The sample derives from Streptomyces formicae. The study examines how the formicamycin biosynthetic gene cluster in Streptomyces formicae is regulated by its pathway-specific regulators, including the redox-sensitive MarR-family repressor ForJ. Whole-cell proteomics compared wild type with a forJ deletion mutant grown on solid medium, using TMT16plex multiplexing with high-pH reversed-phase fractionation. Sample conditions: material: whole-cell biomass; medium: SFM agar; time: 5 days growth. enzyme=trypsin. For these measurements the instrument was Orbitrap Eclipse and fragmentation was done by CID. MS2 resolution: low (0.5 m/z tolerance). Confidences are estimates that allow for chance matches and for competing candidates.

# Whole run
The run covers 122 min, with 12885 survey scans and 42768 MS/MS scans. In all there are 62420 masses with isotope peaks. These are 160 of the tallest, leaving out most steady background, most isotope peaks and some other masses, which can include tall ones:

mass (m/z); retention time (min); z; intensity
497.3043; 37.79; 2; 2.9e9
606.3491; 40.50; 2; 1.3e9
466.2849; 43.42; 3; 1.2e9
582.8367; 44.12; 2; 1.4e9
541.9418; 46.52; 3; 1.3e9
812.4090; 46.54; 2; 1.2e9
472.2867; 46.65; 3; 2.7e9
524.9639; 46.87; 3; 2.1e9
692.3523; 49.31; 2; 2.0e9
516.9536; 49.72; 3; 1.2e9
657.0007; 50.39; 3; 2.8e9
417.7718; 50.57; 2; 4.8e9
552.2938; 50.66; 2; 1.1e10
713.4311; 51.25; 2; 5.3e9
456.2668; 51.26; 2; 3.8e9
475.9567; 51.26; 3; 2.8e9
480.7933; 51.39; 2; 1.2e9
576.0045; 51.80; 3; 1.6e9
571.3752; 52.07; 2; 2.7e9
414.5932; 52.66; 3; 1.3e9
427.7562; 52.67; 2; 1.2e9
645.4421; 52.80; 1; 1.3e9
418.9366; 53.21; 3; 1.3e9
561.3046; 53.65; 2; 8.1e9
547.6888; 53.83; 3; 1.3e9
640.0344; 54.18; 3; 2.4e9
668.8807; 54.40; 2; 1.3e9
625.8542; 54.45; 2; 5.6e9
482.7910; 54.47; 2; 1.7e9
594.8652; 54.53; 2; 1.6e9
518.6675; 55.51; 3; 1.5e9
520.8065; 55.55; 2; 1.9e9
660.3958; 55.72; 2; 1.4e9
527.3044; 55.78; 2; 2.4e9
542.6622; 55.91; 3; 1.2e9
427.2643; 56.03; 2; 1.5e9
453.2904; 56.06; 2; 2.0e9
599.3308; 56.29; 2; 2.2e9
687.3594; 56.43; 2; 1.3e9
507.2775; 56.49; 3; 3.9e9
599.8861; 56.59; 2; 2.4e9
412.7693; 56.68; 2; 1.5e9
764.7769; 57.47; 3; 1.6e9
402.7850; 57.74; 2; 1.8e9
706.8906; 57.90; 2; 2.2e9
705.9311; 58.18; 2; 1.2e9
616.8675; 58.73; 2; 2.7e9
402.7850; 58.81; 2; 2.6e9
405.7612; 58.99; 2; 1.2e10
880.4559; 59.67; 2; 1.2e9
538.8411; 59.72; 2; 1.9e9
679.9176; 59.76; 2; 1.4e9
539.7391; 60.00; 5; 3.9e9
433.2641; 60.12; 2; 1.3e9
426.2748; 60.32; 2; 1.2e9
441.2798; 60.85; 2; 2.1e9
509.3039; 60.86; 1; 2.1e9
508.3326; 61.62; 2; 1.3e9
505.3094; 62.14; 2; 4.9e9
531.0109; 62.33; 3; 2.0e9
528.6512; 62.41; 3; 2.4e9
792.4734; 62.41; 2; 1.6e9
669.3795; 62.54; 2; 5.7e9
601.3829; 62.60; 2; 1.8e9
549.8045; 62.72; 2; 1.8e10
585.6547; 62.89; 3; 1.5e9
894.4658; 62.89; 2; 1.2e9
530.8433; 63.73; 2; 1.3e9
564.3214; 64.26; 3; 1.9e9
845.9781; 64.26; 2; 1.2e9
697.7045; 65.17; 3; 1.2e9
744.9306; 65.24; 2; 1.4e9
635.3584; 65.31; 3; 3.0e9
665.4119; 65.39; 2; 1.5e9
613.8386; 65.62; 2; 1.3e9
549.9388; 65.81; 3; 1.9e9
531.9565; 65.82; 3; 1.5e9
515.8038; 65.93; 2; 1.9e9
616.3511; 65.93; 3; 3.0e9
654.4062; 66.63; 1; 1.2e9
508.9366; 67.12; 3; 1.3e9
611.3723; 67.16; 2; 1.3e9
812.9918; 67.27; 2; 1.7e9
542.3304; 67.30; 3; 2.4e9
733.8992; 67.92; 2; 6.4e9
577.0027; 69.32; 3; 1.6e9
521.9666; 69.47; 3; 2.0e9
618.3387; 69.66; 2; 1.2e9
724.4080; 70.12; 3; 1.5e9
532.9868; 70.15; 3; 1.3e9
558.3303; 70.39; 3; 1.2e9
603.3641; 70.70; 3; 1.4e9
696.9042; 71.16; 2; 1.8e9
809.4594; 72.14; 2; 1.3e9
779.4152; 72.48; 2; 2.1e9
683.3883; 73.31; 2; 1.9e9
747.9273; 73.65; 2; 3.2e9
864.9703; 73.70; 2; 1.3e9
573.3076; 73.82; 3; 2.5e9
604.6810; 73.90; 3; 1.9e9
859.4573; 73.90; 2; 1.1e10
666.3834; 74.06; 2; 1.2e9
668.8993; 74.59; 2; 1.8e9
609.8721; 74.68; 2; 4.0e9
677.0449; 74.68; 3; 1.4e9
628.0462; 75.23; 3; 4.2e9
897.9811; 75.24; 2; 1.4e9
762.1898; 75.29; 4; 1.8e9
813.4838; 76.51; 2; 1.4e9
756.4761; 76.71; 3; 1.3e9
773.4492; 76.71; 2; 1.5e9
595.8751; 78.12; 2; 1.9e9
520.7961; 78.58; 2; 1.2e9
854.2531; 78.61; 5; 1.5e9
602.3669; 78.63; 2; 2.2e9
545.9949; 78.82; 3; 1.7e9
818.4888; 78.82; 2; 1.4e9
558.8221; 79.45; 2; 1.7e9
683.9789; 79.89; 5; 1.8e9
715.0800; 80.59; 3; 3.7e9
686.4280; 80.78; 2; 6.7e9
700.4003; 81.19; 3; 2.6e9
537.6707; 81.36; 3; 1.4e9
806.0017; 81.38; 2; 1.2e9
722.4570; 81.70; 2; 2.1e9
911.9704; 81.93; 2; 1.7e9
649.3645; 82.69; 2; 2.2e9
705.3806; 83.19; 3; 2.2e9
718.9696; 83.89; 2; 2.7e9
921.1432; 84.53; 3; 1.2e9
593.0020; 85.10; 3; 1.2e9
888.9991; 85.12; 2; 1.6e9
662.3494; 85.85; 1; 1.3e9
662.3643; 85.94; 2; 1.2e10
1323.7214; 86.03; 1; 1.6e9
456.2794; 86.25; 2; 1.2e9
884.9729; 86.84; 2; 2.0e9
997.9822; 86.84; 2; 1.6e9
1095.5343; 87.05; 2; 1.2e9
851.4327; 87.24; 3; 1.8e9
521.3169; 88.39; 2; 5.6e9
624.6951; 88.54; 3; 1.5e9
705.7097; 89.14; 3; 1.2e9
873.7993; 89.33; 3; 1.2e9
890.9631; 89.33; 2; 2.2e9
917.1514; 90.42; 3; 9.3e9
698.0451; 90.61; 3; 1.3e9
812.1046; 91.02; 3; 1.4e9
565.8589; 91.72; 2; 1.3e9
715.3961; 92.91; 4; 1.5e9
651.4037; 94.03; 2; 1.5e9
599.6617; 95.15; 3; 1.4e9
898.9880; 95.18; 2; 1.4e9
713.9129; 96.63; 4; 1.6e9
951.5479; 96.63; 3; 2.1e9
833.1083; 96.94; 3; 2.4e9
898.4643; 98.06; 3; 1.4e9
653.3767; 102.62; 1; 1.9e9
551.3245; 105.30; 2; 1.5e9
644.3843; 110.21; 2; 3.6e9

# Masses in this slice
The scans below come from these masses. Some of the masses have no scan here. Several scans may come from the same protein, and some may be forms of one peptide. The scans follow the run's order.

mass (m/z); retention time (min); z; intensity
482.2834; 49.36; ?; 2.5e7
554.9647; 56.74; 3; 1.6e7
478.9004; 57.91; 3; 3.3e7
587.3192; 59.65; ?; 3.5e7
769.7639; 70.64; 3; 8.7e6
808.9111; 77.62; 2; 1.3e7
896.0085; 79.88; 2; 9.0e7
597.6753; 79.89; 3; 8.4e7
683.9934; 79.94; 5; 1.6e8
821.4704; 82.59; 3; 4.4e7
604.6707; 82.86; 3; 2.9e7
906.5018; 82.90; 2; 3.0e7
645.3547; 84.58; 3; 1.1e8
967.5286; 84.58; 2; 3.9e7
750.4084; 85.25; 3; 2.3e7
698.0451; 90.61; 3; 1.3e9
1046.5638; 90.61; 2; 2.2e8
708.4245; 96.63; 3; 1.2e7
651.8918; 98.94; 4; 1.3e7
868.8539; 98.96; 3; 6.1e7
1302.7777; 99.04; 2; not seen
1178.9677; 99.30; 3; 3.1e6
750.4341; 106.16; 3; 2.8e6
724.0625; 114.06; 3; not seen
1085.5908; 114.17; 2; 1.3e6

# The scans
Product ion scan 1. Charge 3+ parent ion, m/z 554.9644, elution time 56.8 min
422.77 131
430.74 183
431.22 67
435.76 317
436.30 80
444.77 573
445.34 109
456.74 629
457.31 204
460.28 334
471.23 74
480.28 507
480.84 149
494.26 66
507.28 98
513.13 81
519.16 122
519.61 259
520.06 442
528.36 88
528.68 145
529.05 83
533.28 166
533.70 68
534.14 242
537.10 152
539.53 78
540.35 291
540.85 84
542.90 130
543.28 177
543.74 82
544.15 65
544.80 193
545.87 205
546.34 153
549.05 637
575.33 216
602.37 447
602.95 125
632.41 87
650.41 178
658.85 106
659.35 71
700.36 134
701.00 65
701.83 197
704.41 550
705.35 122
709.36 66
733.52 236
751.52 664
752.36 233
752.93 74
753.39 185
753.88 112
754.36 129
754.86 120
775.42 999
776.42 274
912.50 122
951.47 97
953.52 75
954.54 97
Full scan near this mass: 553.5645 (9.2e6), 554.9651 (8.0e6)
Ion assignments: 460.28 (y4) | 575.33 (y5 +D) | 704.41 (y6 +E) | 775.42 (y7 +A) | 912.50 (y8 +H) | 456.74 (y8++) | 507.28 (y9++ +T) | 650.41 (b3 +[TMTpro]-IMT) | 751.52 (b4 +T) | 444.77 (b5++ +H) | 480.28 (b6++ +A) | 544.80 (b7++ +E) | 602.37 (b8++ +D) | 658.85 (b9++ +L) | 709.36 (b10++ +T) | 632.41 (b3-H2O) | 549.05 (p-H2O+++) | 705.35 (y6 M+1) | 752.36 (b4 M+1) | 776.42 (y7 M+1)
Proposed peptide: [TMTpro]-IMTTHAEDLTAR 0.99

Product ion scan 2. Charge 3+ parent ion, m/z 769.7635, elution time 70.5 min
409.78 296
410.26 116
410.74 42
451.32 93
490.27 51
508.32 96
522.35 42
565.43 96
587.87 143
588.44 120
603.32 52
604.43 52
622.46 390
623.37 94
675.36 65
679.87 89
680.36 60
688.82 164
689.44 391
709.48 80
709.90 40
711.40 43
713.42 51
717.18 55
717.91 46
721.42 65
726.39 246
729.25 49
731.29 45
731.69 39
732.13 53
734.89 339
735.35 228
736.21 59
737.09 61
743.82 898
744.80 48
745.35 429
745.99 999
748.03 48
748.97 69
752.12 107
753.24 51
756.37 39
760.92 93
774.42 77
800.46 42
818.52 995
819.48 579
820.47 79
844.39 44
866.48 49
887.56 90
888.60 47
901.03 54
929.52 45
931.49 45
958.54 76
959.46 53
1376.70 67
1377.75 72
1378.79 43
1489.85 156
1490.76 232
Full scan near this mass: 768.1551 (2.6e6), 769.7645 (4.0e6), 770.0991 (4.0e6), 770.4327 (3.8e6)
Ion assignments: 451.32 (y1 +K[TMTpro]) | 508.32 (y2 +G) | 565.43 (y3 +G) | 622.46 (y4 +G) | 721.42 (y5 +V) | 818.52 (y6 +P) | 409.78 (y6++) | 931.49 (y7 +I) | 774.42 (b7) | 887.56 (b8 +L) | 958.54 (b9 +A) | 587.87 (b11++ +DT) | 1376.70 (b13 +SD) | 688.82 (b13++) | 1489.85 (b14 +I) | 745.35 (b14++) | 756.37 (b7-H2O) | 679.87 (b13-H2O++) | 623.37 (y4 M+1) | 819.48 (y6 M+1) | 888.60 (b8 M+1) | 959.46 (b9 M+1) | 1377.75 (b13 M+1)
Proposed peptide: [TMTpro]-GGAGGAVLADTSDIPVGGGK[TMTpro] 0.99

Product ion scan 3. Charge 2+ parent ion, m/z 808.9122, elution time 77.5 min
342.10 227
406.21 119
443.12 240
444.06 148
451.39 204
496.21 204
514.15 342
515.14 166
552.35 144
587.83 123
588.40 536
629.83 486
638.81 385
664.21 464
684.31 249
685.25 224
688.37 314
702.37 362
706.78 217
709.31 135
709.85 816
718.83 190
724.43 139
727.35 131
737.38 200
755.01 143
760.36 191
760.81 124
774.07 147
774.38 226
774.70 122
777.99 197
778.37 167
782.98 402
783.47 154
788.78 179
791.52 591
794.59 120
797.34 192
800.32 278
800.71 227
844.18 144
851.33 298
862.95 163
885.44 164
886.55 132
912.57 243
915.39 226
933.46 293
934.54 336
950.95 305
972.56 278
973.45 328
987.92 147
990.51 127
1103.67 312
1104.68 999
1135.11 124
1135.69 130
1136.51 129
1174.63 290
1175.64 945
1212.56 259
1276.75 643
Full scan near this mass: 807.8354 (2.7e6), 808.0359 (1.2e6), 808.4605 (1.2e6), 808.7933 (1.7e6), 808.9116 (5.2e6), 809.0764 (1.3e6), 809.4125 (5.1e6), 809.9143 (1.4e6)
Ion assignments: 342.10 (y2 +C[Carbamidomethyl]Y) | 443.12 (y3 +T) | 514.15 (y4 +A) | 684.31 (y6 +GL) | 797.34 (y7 +L) | 406.21 (b1 +[TMTpro]-T) | 933.46 (b6) | 990.51 (b7 +G) | 1103.67 (b8 +L) | 1174.63 (b9 +A) | 915.39 (b6-H2O) | 972.56 (b7-H2O)
Proposed peptide: [TMTpro]-TPDTTLGLATC[Carbamidomethyl]Y 0.90

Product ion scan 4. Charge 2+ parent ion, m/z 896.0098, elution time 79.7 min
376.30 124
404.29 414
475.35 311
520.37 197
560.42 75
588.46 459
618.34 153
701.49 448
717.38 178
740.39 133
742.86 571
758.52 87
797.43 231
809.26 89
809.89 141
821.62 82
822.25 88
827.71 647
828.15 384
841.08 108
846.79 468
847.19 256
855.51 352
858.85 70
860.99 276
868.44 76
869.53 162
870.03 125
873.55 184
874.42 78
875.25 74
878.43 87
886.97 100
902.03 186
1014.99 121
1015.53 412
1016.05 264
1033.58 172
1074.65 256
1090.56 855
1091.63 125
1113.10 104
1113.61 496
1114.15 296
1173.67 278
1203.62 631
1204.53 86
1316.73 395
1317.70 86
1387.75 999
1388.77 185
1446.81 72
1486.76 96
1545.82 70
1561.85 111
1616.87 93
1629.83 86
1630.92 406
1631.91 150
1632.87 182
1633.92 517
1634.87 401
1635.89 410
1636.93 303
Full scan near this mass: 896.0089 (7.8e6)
Ion assignments: 618.34 (y6) | 717.38 (y7 +V) | 873.55 (y9 +GV) | 1033.58 (y10 +C[Carbamidomethyl]) | 1090.56 (y11 +G) | 1203.62 (y12 +L) | 1316.73 (y13 +L) | 1387.75 (y14 +A) | 404.29 (b1 +[TMTpro]-V) | 475.35 (b2 +A) | 588.46 (b3 +L) | 701.49 (b4 +L) | 758.52 (b5 +G) | 1074.65 (b8 +C[Carbamidomethyl]GV) | 1173.67 (b9 +V) | 1446.81 (b12 +GSE) | 1545.82 (b13 +V) | 1616.87 (b14 +A) | 740.39 (b5-H2O) | 376.30 (a1) | 560.42 (a3) | 886.97 (p-H2O++) | 874.42 (y9 M+1) | 1091.63 (y11 M+1) | 1204.53 (y12 M+1) | 1388.77 (y14 M+1)
Proposed peptide: [TMTpro]-VALLGC[Carbamidomethyl]GVVGSEVAR 0.99

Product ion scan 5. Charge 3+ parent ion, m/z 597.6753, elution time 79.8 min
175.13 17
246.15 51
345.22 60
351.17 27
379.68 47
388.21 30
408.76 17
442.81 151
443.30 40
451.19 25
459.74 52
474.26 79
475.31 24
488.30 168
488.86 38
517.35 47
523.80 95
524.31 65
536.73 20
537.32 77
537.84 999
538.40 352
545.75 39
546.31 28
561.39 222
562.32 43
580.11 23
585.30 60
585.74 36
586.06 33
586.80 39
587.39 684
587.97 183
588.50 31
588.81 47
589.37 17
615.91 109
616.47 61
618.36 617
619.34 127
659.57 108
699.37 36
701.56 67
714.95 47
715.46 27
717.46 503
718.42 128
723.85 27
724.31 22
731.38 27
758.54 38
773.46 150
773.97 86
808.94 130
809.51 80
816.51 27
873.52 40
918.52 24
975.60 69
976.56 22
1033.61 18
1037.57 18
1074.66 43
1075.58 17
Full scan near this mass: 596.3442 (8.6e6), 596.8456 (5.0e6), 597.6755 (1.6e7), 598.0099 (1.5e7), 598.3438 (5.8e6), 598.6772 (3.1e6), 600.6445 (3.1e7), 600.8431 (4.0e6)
The same neutral mass as scan 4, at another charge and at about the same time. The peaks in common include that scan's b4, b5, b8, y6, y7, y9 and y10.
Ion assignments: 175.13 (y1 +R) | 246.15 (y2 +A) | 345.22 (y3 +V) | 474.26 (y4 +E) | 561.39 (y5 +S) | 618.36 (y6 +G) | 717.46 (y7 +V) | 816.51 (y8 +V) | 873.52 (y9 +G) | 1033.61 (y10 +C[Carbamidomethyl]) | 517.35 (y10++) | 545.75 (y11++ +G) | 701.56 (b4) | 758.54 (b5 +G) | 918.52 (b6 +C[Carbamidomethyl]) | 975.60 (b7 +G) | 488.30 (b7++) | 1074.66 (b8 +V) | 537.84 (b8++) | 587.39 (b9++ +V) | 615.91 (b10++ +G) | 659.57 (b11++ +S) | 773.46 (b13++ +EV) | 808.94 (b14++ +A) | 699.37 (y7-H2O) | 714.95 (b12-H2O++) | 562.32 (y5 M+1) | 619.34 (y6 M+1) | 718.42 (y7 M+1) | 976.56 (b7 M+1) | 1075.58 (b8 M+1)
Proposed peptide: [TMTpro]-VALLGC[Carbamidomethyl]GVVGSEVAR 0.99

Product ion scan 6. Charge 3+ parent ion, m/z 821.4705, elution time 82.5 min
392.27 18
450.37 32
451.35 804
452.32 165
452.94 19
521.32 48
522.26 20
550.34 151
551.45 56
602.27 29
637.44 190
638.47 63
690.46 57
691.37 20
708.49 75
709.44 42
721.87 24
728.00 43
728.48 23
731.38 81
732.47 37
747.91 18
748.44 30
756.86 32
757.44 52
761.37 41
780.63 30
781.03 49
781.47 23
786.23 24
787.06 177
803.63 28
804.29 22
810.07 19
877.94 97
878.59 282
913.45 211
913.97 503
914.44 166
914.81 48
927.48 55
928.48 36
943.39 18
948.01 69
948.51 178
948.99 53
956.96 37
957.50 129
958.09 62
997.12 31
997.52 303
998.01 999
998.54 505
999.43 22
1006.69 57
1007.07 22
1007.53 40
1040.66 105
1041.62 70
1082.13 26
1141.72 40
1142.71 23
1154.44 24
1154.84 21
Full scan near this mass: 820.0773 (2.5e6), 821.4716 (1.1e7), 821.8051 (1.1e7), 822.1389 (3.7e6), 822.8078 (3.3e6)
Ion assignments: 451.35 (y1 +K[TMTpro]) | 550.34 (y2 +V) | 637.44 (y3 +S) | 708.49 (y4 +A) | 392.27 (b1 +[TMTpro]-S) | 521.32 (b2 +E) | 731.38 (b4 +PL) | 927.48 (b6 +PV) | 1040.66 (b7 +I) | 1141.72 (b8 +T) | 877.94 (b14++) | 913.97 (b15++ +A) | 957.50 (b16++ +S) | 1006.69 (b17++ +V) | 690.46 (y4-H2O) | 803.63 (y5-H2O) | 997.52 (b17-H2O++) | 452.32 (y1 M+1) | 522.26 (b2 M+1) | 551.45 (y2 M+1) | 638.47 (y3 M+1) | 691.37 (y4-H2O M+1) | 709.44 (y4 M+1) | 732.47 (b4 M+1) | 928.48 (b6 M+1) | 1041.62 (b7 M+1) | 1142.71 (b8 M+1)
Proposed peptide: [TMTpro]-SEPLPVITGQDAELASVK[TMTpro] 0.99

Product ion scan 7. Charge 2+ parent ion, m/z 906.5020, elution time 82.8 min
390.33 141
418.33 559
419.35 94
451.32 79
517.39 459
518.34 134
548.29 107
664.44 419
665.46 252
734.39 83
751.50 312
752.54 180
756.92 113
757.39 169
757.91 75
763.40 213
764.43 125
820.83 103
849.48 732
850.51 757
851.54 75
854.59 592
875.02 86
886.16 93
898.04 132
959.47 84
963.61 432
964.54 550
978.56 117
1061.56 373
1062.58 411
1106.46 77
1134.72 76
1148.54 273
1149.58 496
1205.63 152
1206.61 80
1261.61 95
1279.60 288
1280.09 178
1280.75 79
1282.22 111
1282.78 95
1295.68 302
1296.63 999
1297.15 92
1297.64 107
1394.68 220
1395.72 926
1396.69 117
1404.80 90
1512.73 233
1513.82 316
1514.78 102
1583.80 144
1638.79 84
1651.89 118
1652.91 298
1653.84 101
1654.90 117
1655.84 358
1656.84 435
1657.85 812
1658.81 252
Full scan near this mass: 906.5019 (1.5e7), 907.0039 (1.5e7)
Ion assignments: 849.48 (y8) | 964.54 (y9 +D) | 1061.56 (y10 +P) | 1148.54 (y11 +S) | 1295.68 (y12 +F) | 1394.68 (y13 +V) | 418.33 (b1 +[TMTpro]-L) | 517.39 (b2 +V) | 751.50 (b4 +FS) | 963.61 (b6 +PD) | 1261.61 (b9 +GQL) | 390.33 (a1) | 664.44 (y6 or b3) | 419.35 (b1 M+1) | 518.34 (b2 M+1) | 752.54 (b4 M+1)
Proposed peptide: [TMTpro]-LVFSPDGQLAAAYR 0.99

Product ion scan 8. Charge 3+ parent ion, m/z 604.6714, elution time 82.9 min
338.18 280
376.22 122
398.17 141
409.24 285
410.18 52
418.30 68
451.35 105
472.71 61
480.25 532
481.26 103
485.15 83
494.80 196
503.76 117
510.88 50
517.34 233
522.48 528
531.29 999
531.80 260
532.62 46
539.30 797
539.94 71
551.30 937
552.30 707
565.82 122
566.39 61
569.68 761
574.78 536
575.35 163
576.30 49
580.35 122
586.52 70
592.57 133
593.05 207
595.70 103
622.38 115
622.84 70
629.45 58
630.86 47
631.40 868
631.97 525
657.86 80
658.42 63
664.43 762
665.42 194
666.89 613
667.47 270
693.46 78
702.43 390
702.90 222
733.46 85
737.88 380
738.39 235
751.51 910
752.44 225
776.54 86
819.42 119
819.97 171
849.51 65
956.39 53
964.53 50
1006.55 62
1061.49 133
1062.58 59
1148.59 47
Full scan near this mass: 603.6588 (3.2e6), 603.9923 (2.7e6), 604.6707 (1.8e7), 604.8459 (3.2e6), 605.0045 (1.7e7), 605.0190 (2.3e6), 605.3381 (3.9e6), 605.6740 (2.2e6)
The same neutral mass as scan 7, at another charge and at about the same time. Shared peaks include scan 7's b1, b2, b4, y8, y9 and y10.
Ion assignments: 338.18 (y2 +YR) | 409.24 (y3 +A) | 480.25 (y4 +A) | 551.30 (y5 +A) | 849.51 (y8 +GQL) | 964.53 (y9 +D) | 1061.49 (y10 +P) | 531.29 (y10++) | 418.30 (b1 +[TMTpro]-L) | 517.34 (b2 +V) | 751.51 (b4 +FS) | 376.22 (b4++) | 510.88 (b7++ +PDG) | 631.40 (b9++ +QL) | 666.89 (b10++ +A) | 702.43 (b11++ +A) | 737.88 (b12++ +A) | 819.42 (b13++ +Y) | 733.46 (b4-H2O) | 622.38 (b9-H2O++) | 657.86 (b10-H2O++) | 693.46 (b11-H2O++) | 565.82 (b8-H2O++ or y11-H2O++) | 574.78 (y11++ or b8++) | 664.43 (b3 or y6) | 410.18 (y3 M+1) | 481.26 (y4 M+1) | 752.44 (b4 M+1) | 1062.58 (y10 M+1)
Proposed peptide: [TMTpro]-LVFSPDGQLAAAYR 0.99

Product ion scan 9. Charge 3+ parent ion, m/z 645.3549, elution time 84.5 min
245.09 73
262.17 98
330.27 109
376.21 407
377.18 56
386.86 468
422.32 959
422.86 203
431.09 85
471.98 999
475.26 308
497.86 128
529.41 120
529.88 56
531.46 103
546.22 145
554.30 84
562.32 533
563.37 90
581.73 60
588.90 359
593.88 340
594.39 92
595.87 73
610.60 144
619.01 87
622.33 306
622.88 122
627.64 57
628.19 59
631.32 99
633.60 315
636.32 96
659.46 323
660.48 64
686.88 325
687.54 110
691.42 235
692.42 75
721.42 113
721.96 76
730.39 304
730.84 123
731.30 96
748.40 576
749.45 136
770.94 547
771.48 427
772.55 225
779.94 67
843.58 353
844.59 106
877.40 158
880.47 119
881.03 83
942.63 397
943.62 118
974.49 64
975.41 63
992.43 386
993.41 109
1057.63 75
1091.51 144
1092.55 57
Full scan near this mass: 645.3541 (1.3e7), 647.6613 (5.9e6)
Ion assignments: 262.17 (y2 +SR) | 376.21 (y3 +N) | 475.26 (y4 +V) | 562.32 (y5 +S) | 691.42 (y6 +E) | 748.40 (y7 +G) | 877.40 (y8 +E) | 992.43 (y9 +D) | 1091.51 (y10 +V) | 546.22 (y10++) | 581.73 (y11++ +A) | 531.46 (b2 +[TMTpro]-LI) | 659.46 (b3 +Q) | 330.27 (b3++) | 843.58 (b5 +IA) | 942.63 (b6 +V) | 1057.63 (b7 +D) | 529.41 (b7++) | 593.88 (b8++ +E) | 622.33 (b9++ +G) | 686.88 (b10++ +E) | 730.39 (b11++ +S) | 779.94 (b12++ +V) | 880.47 (b14++ +NS) | 245.09 (y2-NH3) | 974.49 (y9-H2O) | 721.42 (b11-H2O++) | 770.94 (b12-H2O++) | 377.18 (y3 M+1) | 563.37 (y5 M+1) | 660.48 (b3 M+1) | 692.42 (y6 M+1) | 749.45 (y7 M+1) | 844.59 (b5 M+1) | 943.62 (b6 M+1) | 993.41 (y9 M+1) | 1092.55 (y10 M+1)
Proposed peptide: [TMTpro]-LIQIAVDEGESVNSR 0.99

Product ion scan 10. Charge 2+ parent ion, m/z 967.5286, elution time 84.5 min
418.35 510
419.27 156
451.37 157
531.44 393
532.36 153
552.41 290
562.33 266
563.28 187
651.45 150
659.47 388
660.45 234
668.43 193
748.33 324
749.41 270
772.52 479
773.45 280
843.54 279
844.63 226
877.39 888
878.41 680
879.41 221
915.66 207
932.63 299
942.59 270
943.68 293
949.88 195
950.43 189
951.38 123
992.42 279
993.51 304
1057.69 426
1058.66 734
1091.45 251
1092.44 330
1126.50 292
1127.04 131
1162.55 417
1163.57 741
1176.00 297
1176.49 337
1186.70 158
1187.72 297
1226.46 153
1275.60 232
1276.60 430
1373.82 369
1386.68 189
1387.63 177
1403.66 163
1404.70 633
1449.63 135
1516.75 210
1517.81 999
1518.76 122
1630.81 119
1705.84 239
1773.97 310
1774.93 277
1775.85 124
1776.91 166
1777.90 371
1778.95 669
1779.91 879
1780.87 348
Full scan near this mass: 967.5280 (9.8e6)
Same neutral mass as scan 9, at another charge and at about the same time. Recurring here: that scan's b5, b6, b7, y5, y7, y8, y9 and y10.
Ion assignments: 562.33 (y5) | 748.33 (y7 +GE) | 877.39 (y8 +E) | 992.42 (y9 +D) | 1091.45 (y10 +V) | 1162.55 (y11 +A) | 1275.60 (y12 +I) | 1403.66 (y13 +Q) | 1516.75 (y14 +I) | 418.35 (b1 +[TMTpro]-L) | 531.44 (b2 +I) | 659.47 (b3 +Q) | 772.52 (b4 +I) | 843.54 (b5 +A) | 942.59 (b6 +V) | 1057.69 (b7 +D) | 1186.70 (b8 +E) | 1386.68 (y13-NH3) | 419.27 (b1 M+1) | 532.36 (b2 M+1) | 773.45 (b4 M+1) | 1387.63 (y13-NH3 M+1)
Proposed peptide: [TMTpro]-LIQIAVDEGESVNSR 0.99

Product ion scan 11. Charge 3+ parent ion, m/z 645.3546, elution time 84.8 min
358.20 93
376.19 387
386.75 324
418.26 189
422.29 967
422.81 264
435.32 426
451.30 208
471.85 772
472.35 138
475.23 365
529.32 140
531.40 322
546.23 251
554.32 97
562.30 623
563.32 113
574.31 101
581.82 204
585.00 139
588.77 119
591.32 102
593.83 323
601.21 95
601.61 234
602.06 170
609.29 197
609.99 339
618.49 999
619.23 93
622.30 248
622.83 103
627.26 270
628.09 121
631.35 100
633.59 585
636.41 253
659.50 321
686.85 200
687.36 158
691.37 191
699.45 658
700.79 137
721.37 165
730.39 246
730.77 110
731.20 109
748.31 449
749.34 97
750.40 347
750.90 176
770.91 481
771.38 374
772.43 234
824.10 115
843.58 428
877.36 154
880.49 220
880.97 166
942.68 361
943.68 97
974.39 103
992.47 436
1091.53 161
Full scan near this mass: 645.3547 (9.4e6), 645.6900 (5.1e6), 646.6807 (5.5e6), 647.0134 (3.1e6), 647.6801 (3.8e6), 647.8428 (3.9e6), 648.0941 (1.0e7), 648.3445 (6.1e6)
Same neutral mass as scan 10, at another charge and at about the same time. Shared peaks include that scan's b3, b5, b6, y5, y7, y8, y9 and y10.
Ion assignments: 376.19 (y3 +NSR) | 475.23 (y4 +V) | 562.30 (y5 +S) | 691.37 (y6 +E) | 748.31 (y7 +G) | 877.36 (y8 +E) | 992.47 (y9 +D) | 1091.53 (y10 +V) | 546.23 (y10++) | 581.82 (y11++ +A) | 418.26 (b1 +[TMTpro]-L) | 531.40 (b2 +I) | 659.50 (b3 +Q) | 843.58 (b5 +IA) | 942.68 (b6 +V) | 529.32 (b7++ +D) | 593.83 (b8++ +E) | 622.30 (b9++ +G) | 686.85 (b10++ +E) | 880.49 (b14++) | 358.20 (y3-H2O) | 585.00 (b8-H2O++) | 721.37 (b11-H2O++) | 770.91 (b12-H2O++) | 730.39 (b11++ or y7-H2O) | 563.32 (y5 M+1) | 749.34 (y7 M+1) | 943.68 (b6 M+1)
Proposed peptide: [TMTpro]-LIQIAVDEGESVNSR 0.99

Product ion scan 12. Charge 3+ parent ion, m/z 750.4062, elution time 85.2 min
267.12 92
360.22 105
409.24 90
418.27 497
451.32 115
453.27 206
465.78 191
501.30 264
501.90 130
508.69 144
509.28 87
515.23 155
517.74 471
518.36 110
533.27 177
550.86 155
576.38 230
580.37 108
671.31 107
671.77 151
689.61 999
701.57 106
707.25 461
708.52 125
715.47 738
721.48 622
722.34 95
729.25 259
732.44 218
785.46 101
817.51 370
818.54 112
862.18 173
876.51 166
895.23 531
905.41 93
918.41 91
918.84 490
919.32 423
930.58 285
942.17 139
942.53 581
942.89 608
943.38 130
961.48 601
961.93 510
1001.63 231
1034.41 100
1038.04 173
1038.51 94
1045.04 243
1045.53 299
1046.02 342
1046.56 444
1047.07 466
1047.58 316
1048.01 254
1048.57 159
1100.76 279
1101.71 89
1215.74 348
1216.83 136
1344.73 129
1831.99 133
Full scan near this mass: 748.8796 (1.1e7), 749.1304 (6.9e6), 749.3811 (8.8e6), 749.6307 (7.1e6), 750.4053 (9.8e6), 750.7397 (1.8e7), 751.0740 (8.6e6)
Ion assignments: 418.27 (y3 +SRR) | 533.27 (y4 +N[Deamidated]) | 267.12 (y4++) | 360.22 (y6++ +SV) | 905.41 (y8 +GE) | 453.27 (y8++) | 1034.41 (y9 +E) | 517.74 (y9++) | 576.38 (b3 +[TMTpro]-ASL) | 689.61 (b4 +I) | 817.51 (b5 +Q) | 409.24 (b5++) | 930.58 (b6 +I) | 465.78 (b6++) | 1001.63 (b7 +A) | 501.30 (b7++) | 1100.76 (b8 +V) | 550.86 (b8++) | 1215.74 (b9 +D) | 1344.73 (b10 +E) | 701.57 (b11++ +G) | 1831.99 (b15) | 1038.04 (b17++ +SR) | 818.54 (b5 M+1) | 1101.71 (b8 M+1) | 1216.83 (b9 M+1)
Proposed peptide: [TMTpro]-ASLIQIAVDEGESVN[Deamidated]SRR 0.98

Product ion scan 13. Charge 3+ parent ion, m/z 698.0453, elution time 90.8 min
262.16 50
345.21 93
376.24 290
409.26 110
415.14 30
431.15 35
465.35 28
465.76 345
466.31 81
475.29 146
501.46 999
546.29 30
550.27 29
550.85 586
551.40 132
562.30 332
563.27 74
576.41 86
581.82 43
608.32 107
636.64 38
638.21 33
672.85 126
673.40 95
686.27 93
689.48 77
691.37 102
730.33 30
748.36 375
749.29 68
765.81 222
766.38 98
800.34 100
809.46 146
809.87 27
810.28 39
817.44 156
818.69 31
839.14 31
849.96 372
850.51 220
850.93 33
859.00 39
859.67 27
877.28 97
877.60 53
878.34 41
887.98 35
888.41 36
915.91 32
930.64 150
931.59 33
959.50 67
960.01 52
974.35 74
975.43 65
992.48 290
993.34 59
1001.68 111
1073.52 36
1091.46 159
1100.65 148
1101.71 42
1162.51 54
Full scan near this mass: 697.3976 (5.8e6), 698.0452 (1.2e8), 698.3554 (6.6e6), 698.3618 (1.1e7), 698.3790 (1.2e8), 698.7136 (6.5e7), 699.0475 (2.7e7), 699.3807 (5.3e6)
Relative to scan 9, the neutral mass is about 158.07 Da heavier. The peaks in common include scan 9's y5, y6, y7, y8, y9, y10, y10++ and y11++. Moved by the same mass, divided by the ion's charge: that scan's b2 to 689.48 (b4 here), b3 to 817.44 (b5 here), b3++ to 409.26 (b5++ here), b5 to 1001.68 (b7 here), b6 to 1100.65 (b8 here).
Ion assignments: 262.16 (y2 +SR) | 475.29 (y4 +VN) | 562.30 (y5 +S) | 691.37 (y6 +E) | 748.36 (y7 +G) | 877.28 (y8 +E) | 992.48 (y9 +D) | 1091.46 (y10 +V) | 546.29 (y10++) | 1162.51 (y11 +A) | 581.82 (y11++) | 576.41 (b3 +[TMTpro]-ASL) | 689.48 (b4 +I) | 345.21 (b4++) | 817.44 (b5 +Q) | 409.26 (b5++) | 930.64 (b6 +I) | 465.76 (b6++) | 1001.68 (b7 +A) | 501.46 (b7++) | 1100.65 (b8 +V) | 550.85 (b8++) | 608.32 (b9++ +D) | 672.85 (b10++ +E) | 765.81 (b12++ +GE) | 809.46 (b13++ +S) | 915.91 (b15++ +VN) | 959.50 (b16++ +S) | 730.33 (y7-H2O) | 1073.52 (y10-H2O) | 376.24 (y3 or b1) | 849.96 (b14-H2O++ or y16-H2O++) | 563.27 (y5 M+1) | 749.29 (y7 M+1) | 931.59 (b6 M+1) | 993.34 (y9 M+1) | 1101.71 (b8 M+1)
Proposed peptide: [TMTpro]-ASLIQIAVDEGESVNSR 0.99

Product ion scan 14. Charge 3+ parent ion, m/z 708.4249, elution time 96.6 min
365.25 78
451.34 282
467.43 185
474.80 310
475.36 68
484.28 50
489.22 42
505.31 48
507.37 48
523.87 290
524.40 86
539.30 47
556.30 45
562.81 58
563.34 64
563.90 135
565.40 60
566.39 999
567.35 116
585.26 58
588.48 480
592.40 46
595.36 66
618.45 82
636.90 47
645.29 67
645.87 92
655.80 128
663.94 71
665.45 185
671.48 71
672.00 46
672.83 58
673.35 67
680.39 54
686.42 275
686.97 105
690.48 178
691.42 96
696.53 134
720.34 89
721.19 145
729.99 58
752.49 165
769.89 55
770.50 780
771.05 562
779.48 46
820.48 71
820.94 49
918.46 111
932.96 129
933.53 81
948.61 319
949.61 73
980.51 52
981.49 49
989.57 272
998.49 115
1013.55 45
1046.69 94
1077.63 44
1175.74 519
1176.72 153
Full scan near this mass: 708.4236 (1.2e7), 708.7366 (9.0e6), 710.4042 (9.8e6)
Ion assignments: 451.34 (y1 +K[TMTpro]) | 566.39 (y2 +D) | 665.45 (y3 +V) | 752.49 (y4 +S) | 948.61 (y6 +PV) | 474.80 (y6++) | 1077.63 (y7 +E) | 539.30 (y7++) | 505.31 (b2 +[TMTpro]-TV) | 673.35 (b4 +PA) | 820.48 (b5 +F) | 933.53 (b6 +L) | 467.43 (b6++) | 1046.69 (b7 +L) | 523.87 (b7++) | 1175.74 (b8 +E) | 588.48 (b8++) | 636.90 (b9++ +P) | 686.42 (b10++ +V) | 729.99 (b11++ +S) | 779.48 (b12++ +V) | 721.19 (b11-H2O++) | 770.50 (b12-H2O++) | 567.35 (y2 M+1) | 949.61 (y6 M+1) | 1176.72 (b8 M+1)
Proposed peptide: [TMTpro]-TVPAFLLEPVSVDK[TMTpro] 0.99

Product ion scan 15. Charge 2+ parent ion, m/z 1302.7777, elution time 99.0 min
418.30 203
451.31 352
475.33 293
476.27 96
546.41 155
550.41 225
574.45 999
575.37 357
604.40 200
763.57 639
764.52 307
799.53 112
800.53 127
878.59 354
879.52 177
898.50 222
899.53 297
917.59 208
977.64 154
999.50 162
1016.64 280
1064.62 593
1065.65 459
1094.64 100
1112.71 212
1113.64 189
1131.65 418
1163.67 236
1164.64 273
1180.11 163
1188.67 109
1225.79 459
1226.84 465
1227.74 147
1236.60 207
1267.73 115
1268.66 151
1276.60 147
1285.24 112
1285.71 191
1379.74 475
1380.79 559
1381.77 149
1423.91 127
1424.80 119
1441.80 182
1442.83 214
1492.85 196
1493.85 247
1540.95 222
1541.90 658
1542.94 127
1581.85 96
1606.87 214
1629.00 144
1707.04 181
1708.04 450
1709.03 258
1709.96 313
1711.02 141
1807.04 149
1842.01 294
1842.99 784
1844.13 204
Ion assignments: 451.31 (y1 +K[TMTpro]) | 550.41 (y2 +V) | 763.57 (y5 +GGV) | 878.59 (y6 +D) | 977.64 (y7 +V) | 1064.62 (y8 +S) | 1163.67 (y9 +V) | 1379.74 (y11 +SE) | 1492.85 (y12 +L) | 1707.04 (y14 +TL) | 418.30 (b1 +[TMTpro]-L) | 475.33 (b2 +G) | 574.45 (b3 +V) | 799.53 (b5 +PQ) | 898.50 (b6 +V) | 999.50 (b7 +T) | 1112.71 (b8 +L) | 1225.79 (b9 +L) | 1441.80 (b11 +SE) | 1540.95 (b12 +V) | 1842.01 (b15 +SVD) | 1423.91 (b11-H2O) | 1709.96 (b14-NH3) | 546.41 (a3) | 476.27 (b2 M+1) | 575.37 (b3 M+1) | 764.52 (y5 M+1) | 879.52 (y6 M+1) | 1065.65 (y8 M+1) | 1113.64 (b8 M+1) | 1711.02 (b14-NH3 M+1)
Proposed peptide: [TMTpro]-LGVPQVTLLSEVSVDGGVVK[TMTpro] 0.99

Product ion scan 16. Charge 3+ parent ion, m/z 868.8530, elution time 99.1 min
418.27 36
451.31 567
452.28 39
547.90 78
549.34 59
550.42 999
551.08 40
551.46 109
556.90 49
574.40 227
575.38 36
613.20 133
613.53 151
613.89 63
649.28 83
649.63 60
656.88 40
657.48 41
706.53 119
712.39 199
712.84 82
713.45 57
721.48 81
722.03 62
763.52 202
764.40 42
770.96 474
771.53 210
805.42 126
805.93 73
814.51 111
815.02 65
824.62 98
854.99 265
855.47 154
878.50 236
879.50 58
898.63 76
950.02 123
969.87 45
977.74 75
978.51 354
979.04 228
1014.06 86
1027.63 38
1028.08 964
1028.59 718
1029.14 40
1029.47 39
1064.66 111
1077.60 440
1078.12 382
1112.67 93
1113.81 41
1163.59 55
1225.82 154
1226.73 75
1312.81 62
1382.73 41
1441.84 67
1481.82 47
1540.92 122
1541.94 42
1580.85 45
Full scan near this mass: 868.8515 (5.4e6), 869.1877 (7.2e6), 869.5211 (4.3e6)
The same neutral mass as scan 15, at another charge and at about the same time. Recurring here: scan 15's b12, y1, y2, y5, y6, y7, y8 and y9.
Ion assignments: 451.31 (y1 +K[TMTpro]) | 550.42 (y2 +V) | 706.53 (y4 +GV) | 763.52 (y5 +G) | 878.50 (y6 +D) | 977.74 (y7 +V) | 1064.66 (y8 +S) | 1163.59 (y9 +V) | 418.27 (b1 +[TMTpro]-L) | 574.40 (b3 +GV) | 898.63 (b6 +PQV) | 1112.67 (b8 +TL) | 1225.82 (b9 +L) | 613.53 (b9++) | 1312.81 (b10 +S) | 656.88 (b10++) | 1441.84 (b11 +E) | 721.48 (b11++) | 1540.92 (b12 +V) | 770.96 (b12++) | 814.51 (b13++ +S) | 950.02 (b16++ +VDG) | 978.51 (b17++ +G) | 1028.08 (b18++ +V) | 1077.60 (b19++ +V) | 712.39 (b11-H2O++) | 805.42 (b13-H2O++) | 854.99 (b14-H2O++) | 452.28 (y1 M+1) | 575.38 (b3 M+1) | 764.40 (y5 M+1) | 879.50 (y6 M+1) | 1113.81 (b8 M+1) | 1226.73 (b9 M+1) | 1541.94 (b12 M+1)
Proposed peptide: [TMTpro]-LGVPQVTLLSEVSVDGGVVK[TMTpro] 0.99

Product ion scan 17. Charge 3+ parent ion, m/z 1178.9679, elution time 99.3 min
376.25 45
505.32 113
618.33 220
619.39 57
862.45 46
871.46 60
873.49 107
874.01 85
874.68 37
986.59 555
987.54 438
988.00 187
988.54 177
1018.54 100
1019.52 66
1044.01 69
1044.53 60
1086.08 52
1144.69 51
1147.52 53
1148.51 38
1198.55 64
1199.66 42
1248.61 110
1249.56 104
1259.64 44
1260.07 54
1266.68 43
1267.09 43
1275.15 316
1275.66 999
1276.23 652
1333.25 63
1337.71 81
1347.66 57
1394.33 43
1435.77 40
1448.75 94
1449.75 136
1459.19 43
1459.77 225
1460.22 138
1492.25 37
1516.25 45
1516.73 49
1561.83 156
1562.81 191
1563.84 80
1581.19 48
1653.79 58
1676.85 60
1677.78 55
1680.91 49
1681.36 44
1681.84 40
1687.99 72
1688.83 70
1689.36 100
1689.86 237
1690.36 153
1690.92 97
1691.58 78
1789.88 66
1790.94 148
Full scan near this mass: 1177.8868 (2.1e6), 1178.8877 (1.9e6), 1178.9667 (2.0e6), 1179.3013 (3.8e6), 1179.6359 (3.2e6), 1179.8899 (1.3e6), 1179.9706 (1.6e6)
Ion assignments: 862.45 (y7) | 1018.54 (y9 +GV) | 1147.52 (y10 +E) | 1248.61 (y11 +T) | 1347.66 (y12 +V) | 1448.75 (y13 +T) | 1561.83 (y14 +I) | 1676.85 (y15 +D) | 1789.88 (y16 +I) | 1275.66 (y20++) | 1459.19 (y24++) | 376.25 (b1 +[TMTpro]-A) | 505.32 (b2 +E) | 618.33 (b3 +L) | 871.46 (b6 +PGV) | 986.59 (b7 +D) | 1198.55 (b9 +PD) | 873.49 (b11++ +K[TMTpro]D) | 988.00 (b13++ +ID) | 1044.01 (b14++ +I) | 1337.71 (b20++) | 1680.91 (b26++) | 619.39 (b3 M+1) | 1019.52 (y9 M+1) | 1148.51 (y10 M+1) | 1199.66 (b9 M+1) | 1249.56 (y11 M+1) | 1677.78 (y15 M+1)
Proposed peptide: [TMTpro]-AELPGVDPDK[TMTpro]DIDITVTEGVLTLC[Carbamidomethyl]AER 0.99

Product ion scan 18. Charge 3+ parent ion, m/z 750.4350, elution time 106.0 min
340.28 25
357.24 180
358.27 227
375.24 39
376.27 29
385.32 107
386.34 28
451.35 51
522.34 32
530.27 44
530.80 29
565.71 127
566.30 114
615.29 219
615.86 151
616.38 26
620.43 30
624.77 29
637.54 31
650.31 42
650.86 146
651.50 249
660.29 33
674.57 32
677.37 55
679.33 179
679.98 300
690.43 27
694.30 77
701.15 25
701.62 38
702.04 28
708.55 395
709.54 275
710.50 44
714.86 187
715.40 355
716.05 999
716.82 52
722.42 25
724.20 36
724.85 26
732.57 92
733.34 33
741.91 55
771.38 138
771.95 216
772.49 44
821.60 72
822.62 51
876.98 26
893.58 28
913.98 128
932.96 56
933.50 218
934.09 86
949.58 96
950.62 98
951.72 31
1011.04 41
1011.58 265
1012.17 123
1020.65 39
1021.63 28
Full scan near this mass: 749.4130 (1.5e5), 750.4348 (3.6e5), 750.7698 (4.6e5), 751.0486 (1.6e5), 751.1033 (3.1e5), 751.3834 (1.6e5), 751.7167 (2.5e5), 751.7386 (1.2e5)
Ion assignments: 385.32 (y3 +RPL) | 708.55 (y6 +PLI) | 821.60 (y7 +I) | 949.58 (y9 +GA) | 1020.65 (y10 +A) | 650.86 (b9++) | 679.33 (b10++ +G) | 714.86 (b11++ +A) | 771.38 (b12++ +I) | 933.50 (b15++ +PLI) | 386.34 (y3 M+1) | 1021.63 (y10 M+1)
Proposed peptide: [TMTpro]-DLYYEAAVAGAIPLIRPL 0.90

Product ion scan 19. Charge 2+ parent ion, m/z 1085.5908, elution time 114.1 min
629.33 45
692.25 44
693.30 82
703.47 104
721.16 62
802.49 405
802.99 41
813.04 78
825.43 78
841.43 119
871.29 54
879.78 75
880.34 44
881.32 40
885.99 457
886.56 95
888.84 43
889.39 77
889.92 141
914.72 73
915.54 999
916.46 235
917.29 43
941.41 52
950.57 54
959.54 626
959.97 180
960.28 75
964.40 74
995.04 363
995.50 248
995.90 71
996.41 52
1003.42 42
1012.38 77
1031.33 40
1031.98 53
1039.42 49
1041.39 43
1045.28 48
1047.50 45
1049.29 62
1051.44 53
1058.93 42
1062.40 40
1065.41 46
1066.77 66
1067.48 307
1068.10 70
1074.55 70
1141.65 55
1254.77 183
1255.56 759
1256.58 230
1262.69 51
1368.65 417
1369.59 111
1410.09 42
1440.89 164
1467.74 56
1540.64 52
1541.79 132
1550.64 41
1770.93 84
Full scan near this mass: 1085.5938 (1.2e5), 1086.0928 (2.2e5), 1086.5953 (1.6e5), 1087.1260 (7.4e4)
Ion assignments: 629.33 (y6) | 1255.56 (y11) | 1368.65 (y12 +L) | 1467.74 (y13 +V) | 703.47 (b4) | 802.49 (b5 +V) | 915.54 (b6 +L) | 1141.65 (b8 +PE) | 1254.77 (b9 +L) | 1440.89 (b10 +W) | 1541.79 (b11 +T) | 1770.93 (b14 +TGA) | 1256.58 (y11 M+1) | 1369.59 (y12 M+1)
Proposed peptide: [TMTpro]-ADLVVLPELWTTGAFAY 0.99

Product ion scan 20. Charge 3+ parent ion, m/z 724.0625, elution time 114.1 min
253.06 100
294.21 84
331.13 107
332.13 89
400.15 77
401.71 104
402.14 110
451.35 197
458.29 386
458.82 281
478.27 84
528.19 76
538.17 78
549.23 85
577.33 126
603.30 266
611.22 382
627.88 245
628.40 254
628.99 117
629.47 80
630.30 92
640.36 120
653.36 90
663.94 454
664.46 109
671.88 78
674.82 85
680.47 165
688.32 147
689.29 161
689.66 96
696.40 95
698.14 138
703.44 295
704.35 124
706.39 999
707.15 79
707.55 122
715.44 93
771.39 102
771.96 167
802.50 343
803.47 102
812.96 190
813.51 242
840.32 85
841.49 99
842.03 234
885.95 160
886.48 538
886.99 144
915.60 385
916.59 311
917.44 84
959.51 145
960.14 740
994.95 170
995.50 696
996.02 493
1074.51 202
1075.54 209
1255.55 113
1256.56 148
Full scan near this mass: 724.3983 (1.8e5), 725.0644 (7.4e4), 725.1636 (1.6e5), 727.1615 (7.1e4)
Same neutral mass as scan 19, at another charge and at about the same time. Shared peaks include scan 19's b4, b5, b6 and y11.
Ion assignments: 253.06 (y2 +AY) | 400.15 (y3 +F) | 528.19 (y5 +GA) | 1255.55 (y11) | 703.44 (b4) | 802.50 (b5 +V) | 915.60 (b6 +L) | 458.29 (b6++) | 627.88 (b9++ +PEL) | 771.39 (b11++ +WT) | 886.48 (b14++ +TGA) | 959.51 (b15++ +F) | 995.50 (b16++ +A) | 812.96 (b12-H2O++) | 841.49 (b13-H2O++) | 704.35 (b4 M+1) | 803.47 (b5 M+1)
Proposed peptide: [TMTpro]-ADLVVLPELWTTGAFAY 0.90

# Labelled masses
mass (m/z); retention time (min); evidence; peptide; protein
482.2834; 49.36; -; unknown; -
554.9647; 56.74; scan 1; [TMTpro]-IMTTHAEDLTAR; Homoserine dehydrogenase (A0A291QFA9)
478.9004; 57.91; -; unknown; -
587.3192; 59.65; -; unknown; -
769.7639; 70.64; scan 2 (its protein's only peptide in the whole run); [TMTpro]-GGAGGAVLADTSDIPVGGGK[TMTpro]; Cytochrome bc1 complex Rieske iron-sulfur subunit (A0A291Q3C0) (rests on one peptide)
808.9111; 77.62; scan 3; [TMTpro]-TPDTTLGLATC[Carbamidomethyl]Y; N-formylglutamate deformylase (A0A291QC61)
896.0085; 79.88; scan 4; [TMTpro]-VALLGC[Carbamidomethyl]GVVGSEVAR; Homoserine dehydrogenase (A0A291QFA9)
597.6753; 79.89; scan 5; [TMTpro]-VALLGC[Carbamidomethyl]GVVGSEVAR; Homoserine dehydrogenase (A0A291QFA9)
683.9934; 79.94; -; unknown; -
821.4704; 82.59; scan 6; [TMTpro]-SEPLPVITGQDAELASVK[TMTpro]; L-arabinose-binding periplasmic protein AraF (A0A291QJR7)
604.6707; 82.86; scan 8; [TMTpro]-LVFSPDGQLAAAYR; N-formylglutamate deformylase (A0A291QC61)
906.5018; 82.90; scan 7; [TMTpro]-LVFSPDGQLAAAYR; N-formylglutamate deformylase (A0A291QC61)
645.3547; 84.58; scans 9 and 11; [TMTpro]-LIQIAVDEGESVNSR; N-formylglutamate deformylase (A0A291QC61)
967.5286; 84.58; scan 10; [TMTpro]-LIQIAVDEGESVNSR; N-formylglutamate deformylase (A0A291QC61)
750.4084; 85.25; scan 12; [TMTpro]-ASLIQIAVDEGESVN[Deamidated]SRR; N-formylglutamate deformylase (A0A291QC61)
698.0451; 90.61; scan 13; [TMTpro]-ASLIQIAVDEGESVNSR; N-formylglutamate deformylase (A0A291QC61)
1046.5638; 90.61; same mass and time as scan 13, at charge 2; [TMTpro]-ASLIQIAVDEGESVNSR; N-formylglutamate deformylase (A0A291QC61)
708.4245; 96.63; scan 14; [TMTpro]-TVPAFLLEPVSVDK[TMTpro]; L-arabinose-binding periplasmic protein AraF (A0A291QJR7)
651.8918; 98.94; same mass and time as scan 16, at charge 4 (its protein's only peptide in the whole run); [TMTpro]-LGVPQVTLLSEVSVDGGVVK[TMTpro]; Electron transfer flavoprotein subunit beta (A0A291Q352) (rests on one peptide)
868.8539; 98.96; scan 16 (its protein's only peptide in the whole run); [TMTpro]-LGVPQVTLLSEVSVDGGVVK[TMTpro]; Electron transfer flavoprotein subunit beta (A0A291Q352) (rests on one peptide)
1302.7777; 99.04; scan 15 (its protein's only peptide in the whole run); [TMTpro]-LGVPQVTLLSEVSVDGGVVK[TMTpro]; Electron transfer flavoprotein subunit beta (A0A291Q352) (rests on one peptide)
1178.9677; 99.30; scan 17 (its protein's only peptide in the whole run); [TMTpro]-AELPGVDPDK[TMTpro]DIDITVTEGVLTLC[Carbamidomethyl]AER; Heat shock protein Hsp20 (A0A291QKJ5) (rests on one peptide)
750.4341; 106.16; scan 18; [TMTpro]-DLYYEAAVAGAIPLIRPL; Homoserine dehydrogenase (A0A291QFA9)
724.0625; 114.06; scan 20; [TMTpro]-ADLVVLPELWTTGAFAY; N-formylglutamate deformylase (A0A291QC61)
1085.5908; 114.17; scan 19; [TMTpro]-ADLVVLPELWTTGAFAY; N-formylglutamate deformylase (A0A291QC61)

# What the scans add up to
- Scans 1, 4, 5 and 18: 3 peptides of Homoserine dehydrogenase (KY5_5472, A0A291QFA9). These scans cover residues 8-34 and 126-143 of its 429 residues.
- Scans 3, 7, 8, 9, 10, 11, 12, 13, 19 and 20: 6 peptides of N-formylglutamate deformylase (KY5_4140, A0A291QC61). These scans cover residues 3-20, 36-52, 100-113 and 139-150 of its 267 residues.
- Scans 6 and 14: 2 peptides of L-arabinose-binding periplasmic protein AraF (KY5_6804c, A0A291QJR7). These scans cover residues 272-289 and 338-351 of its 369 residues.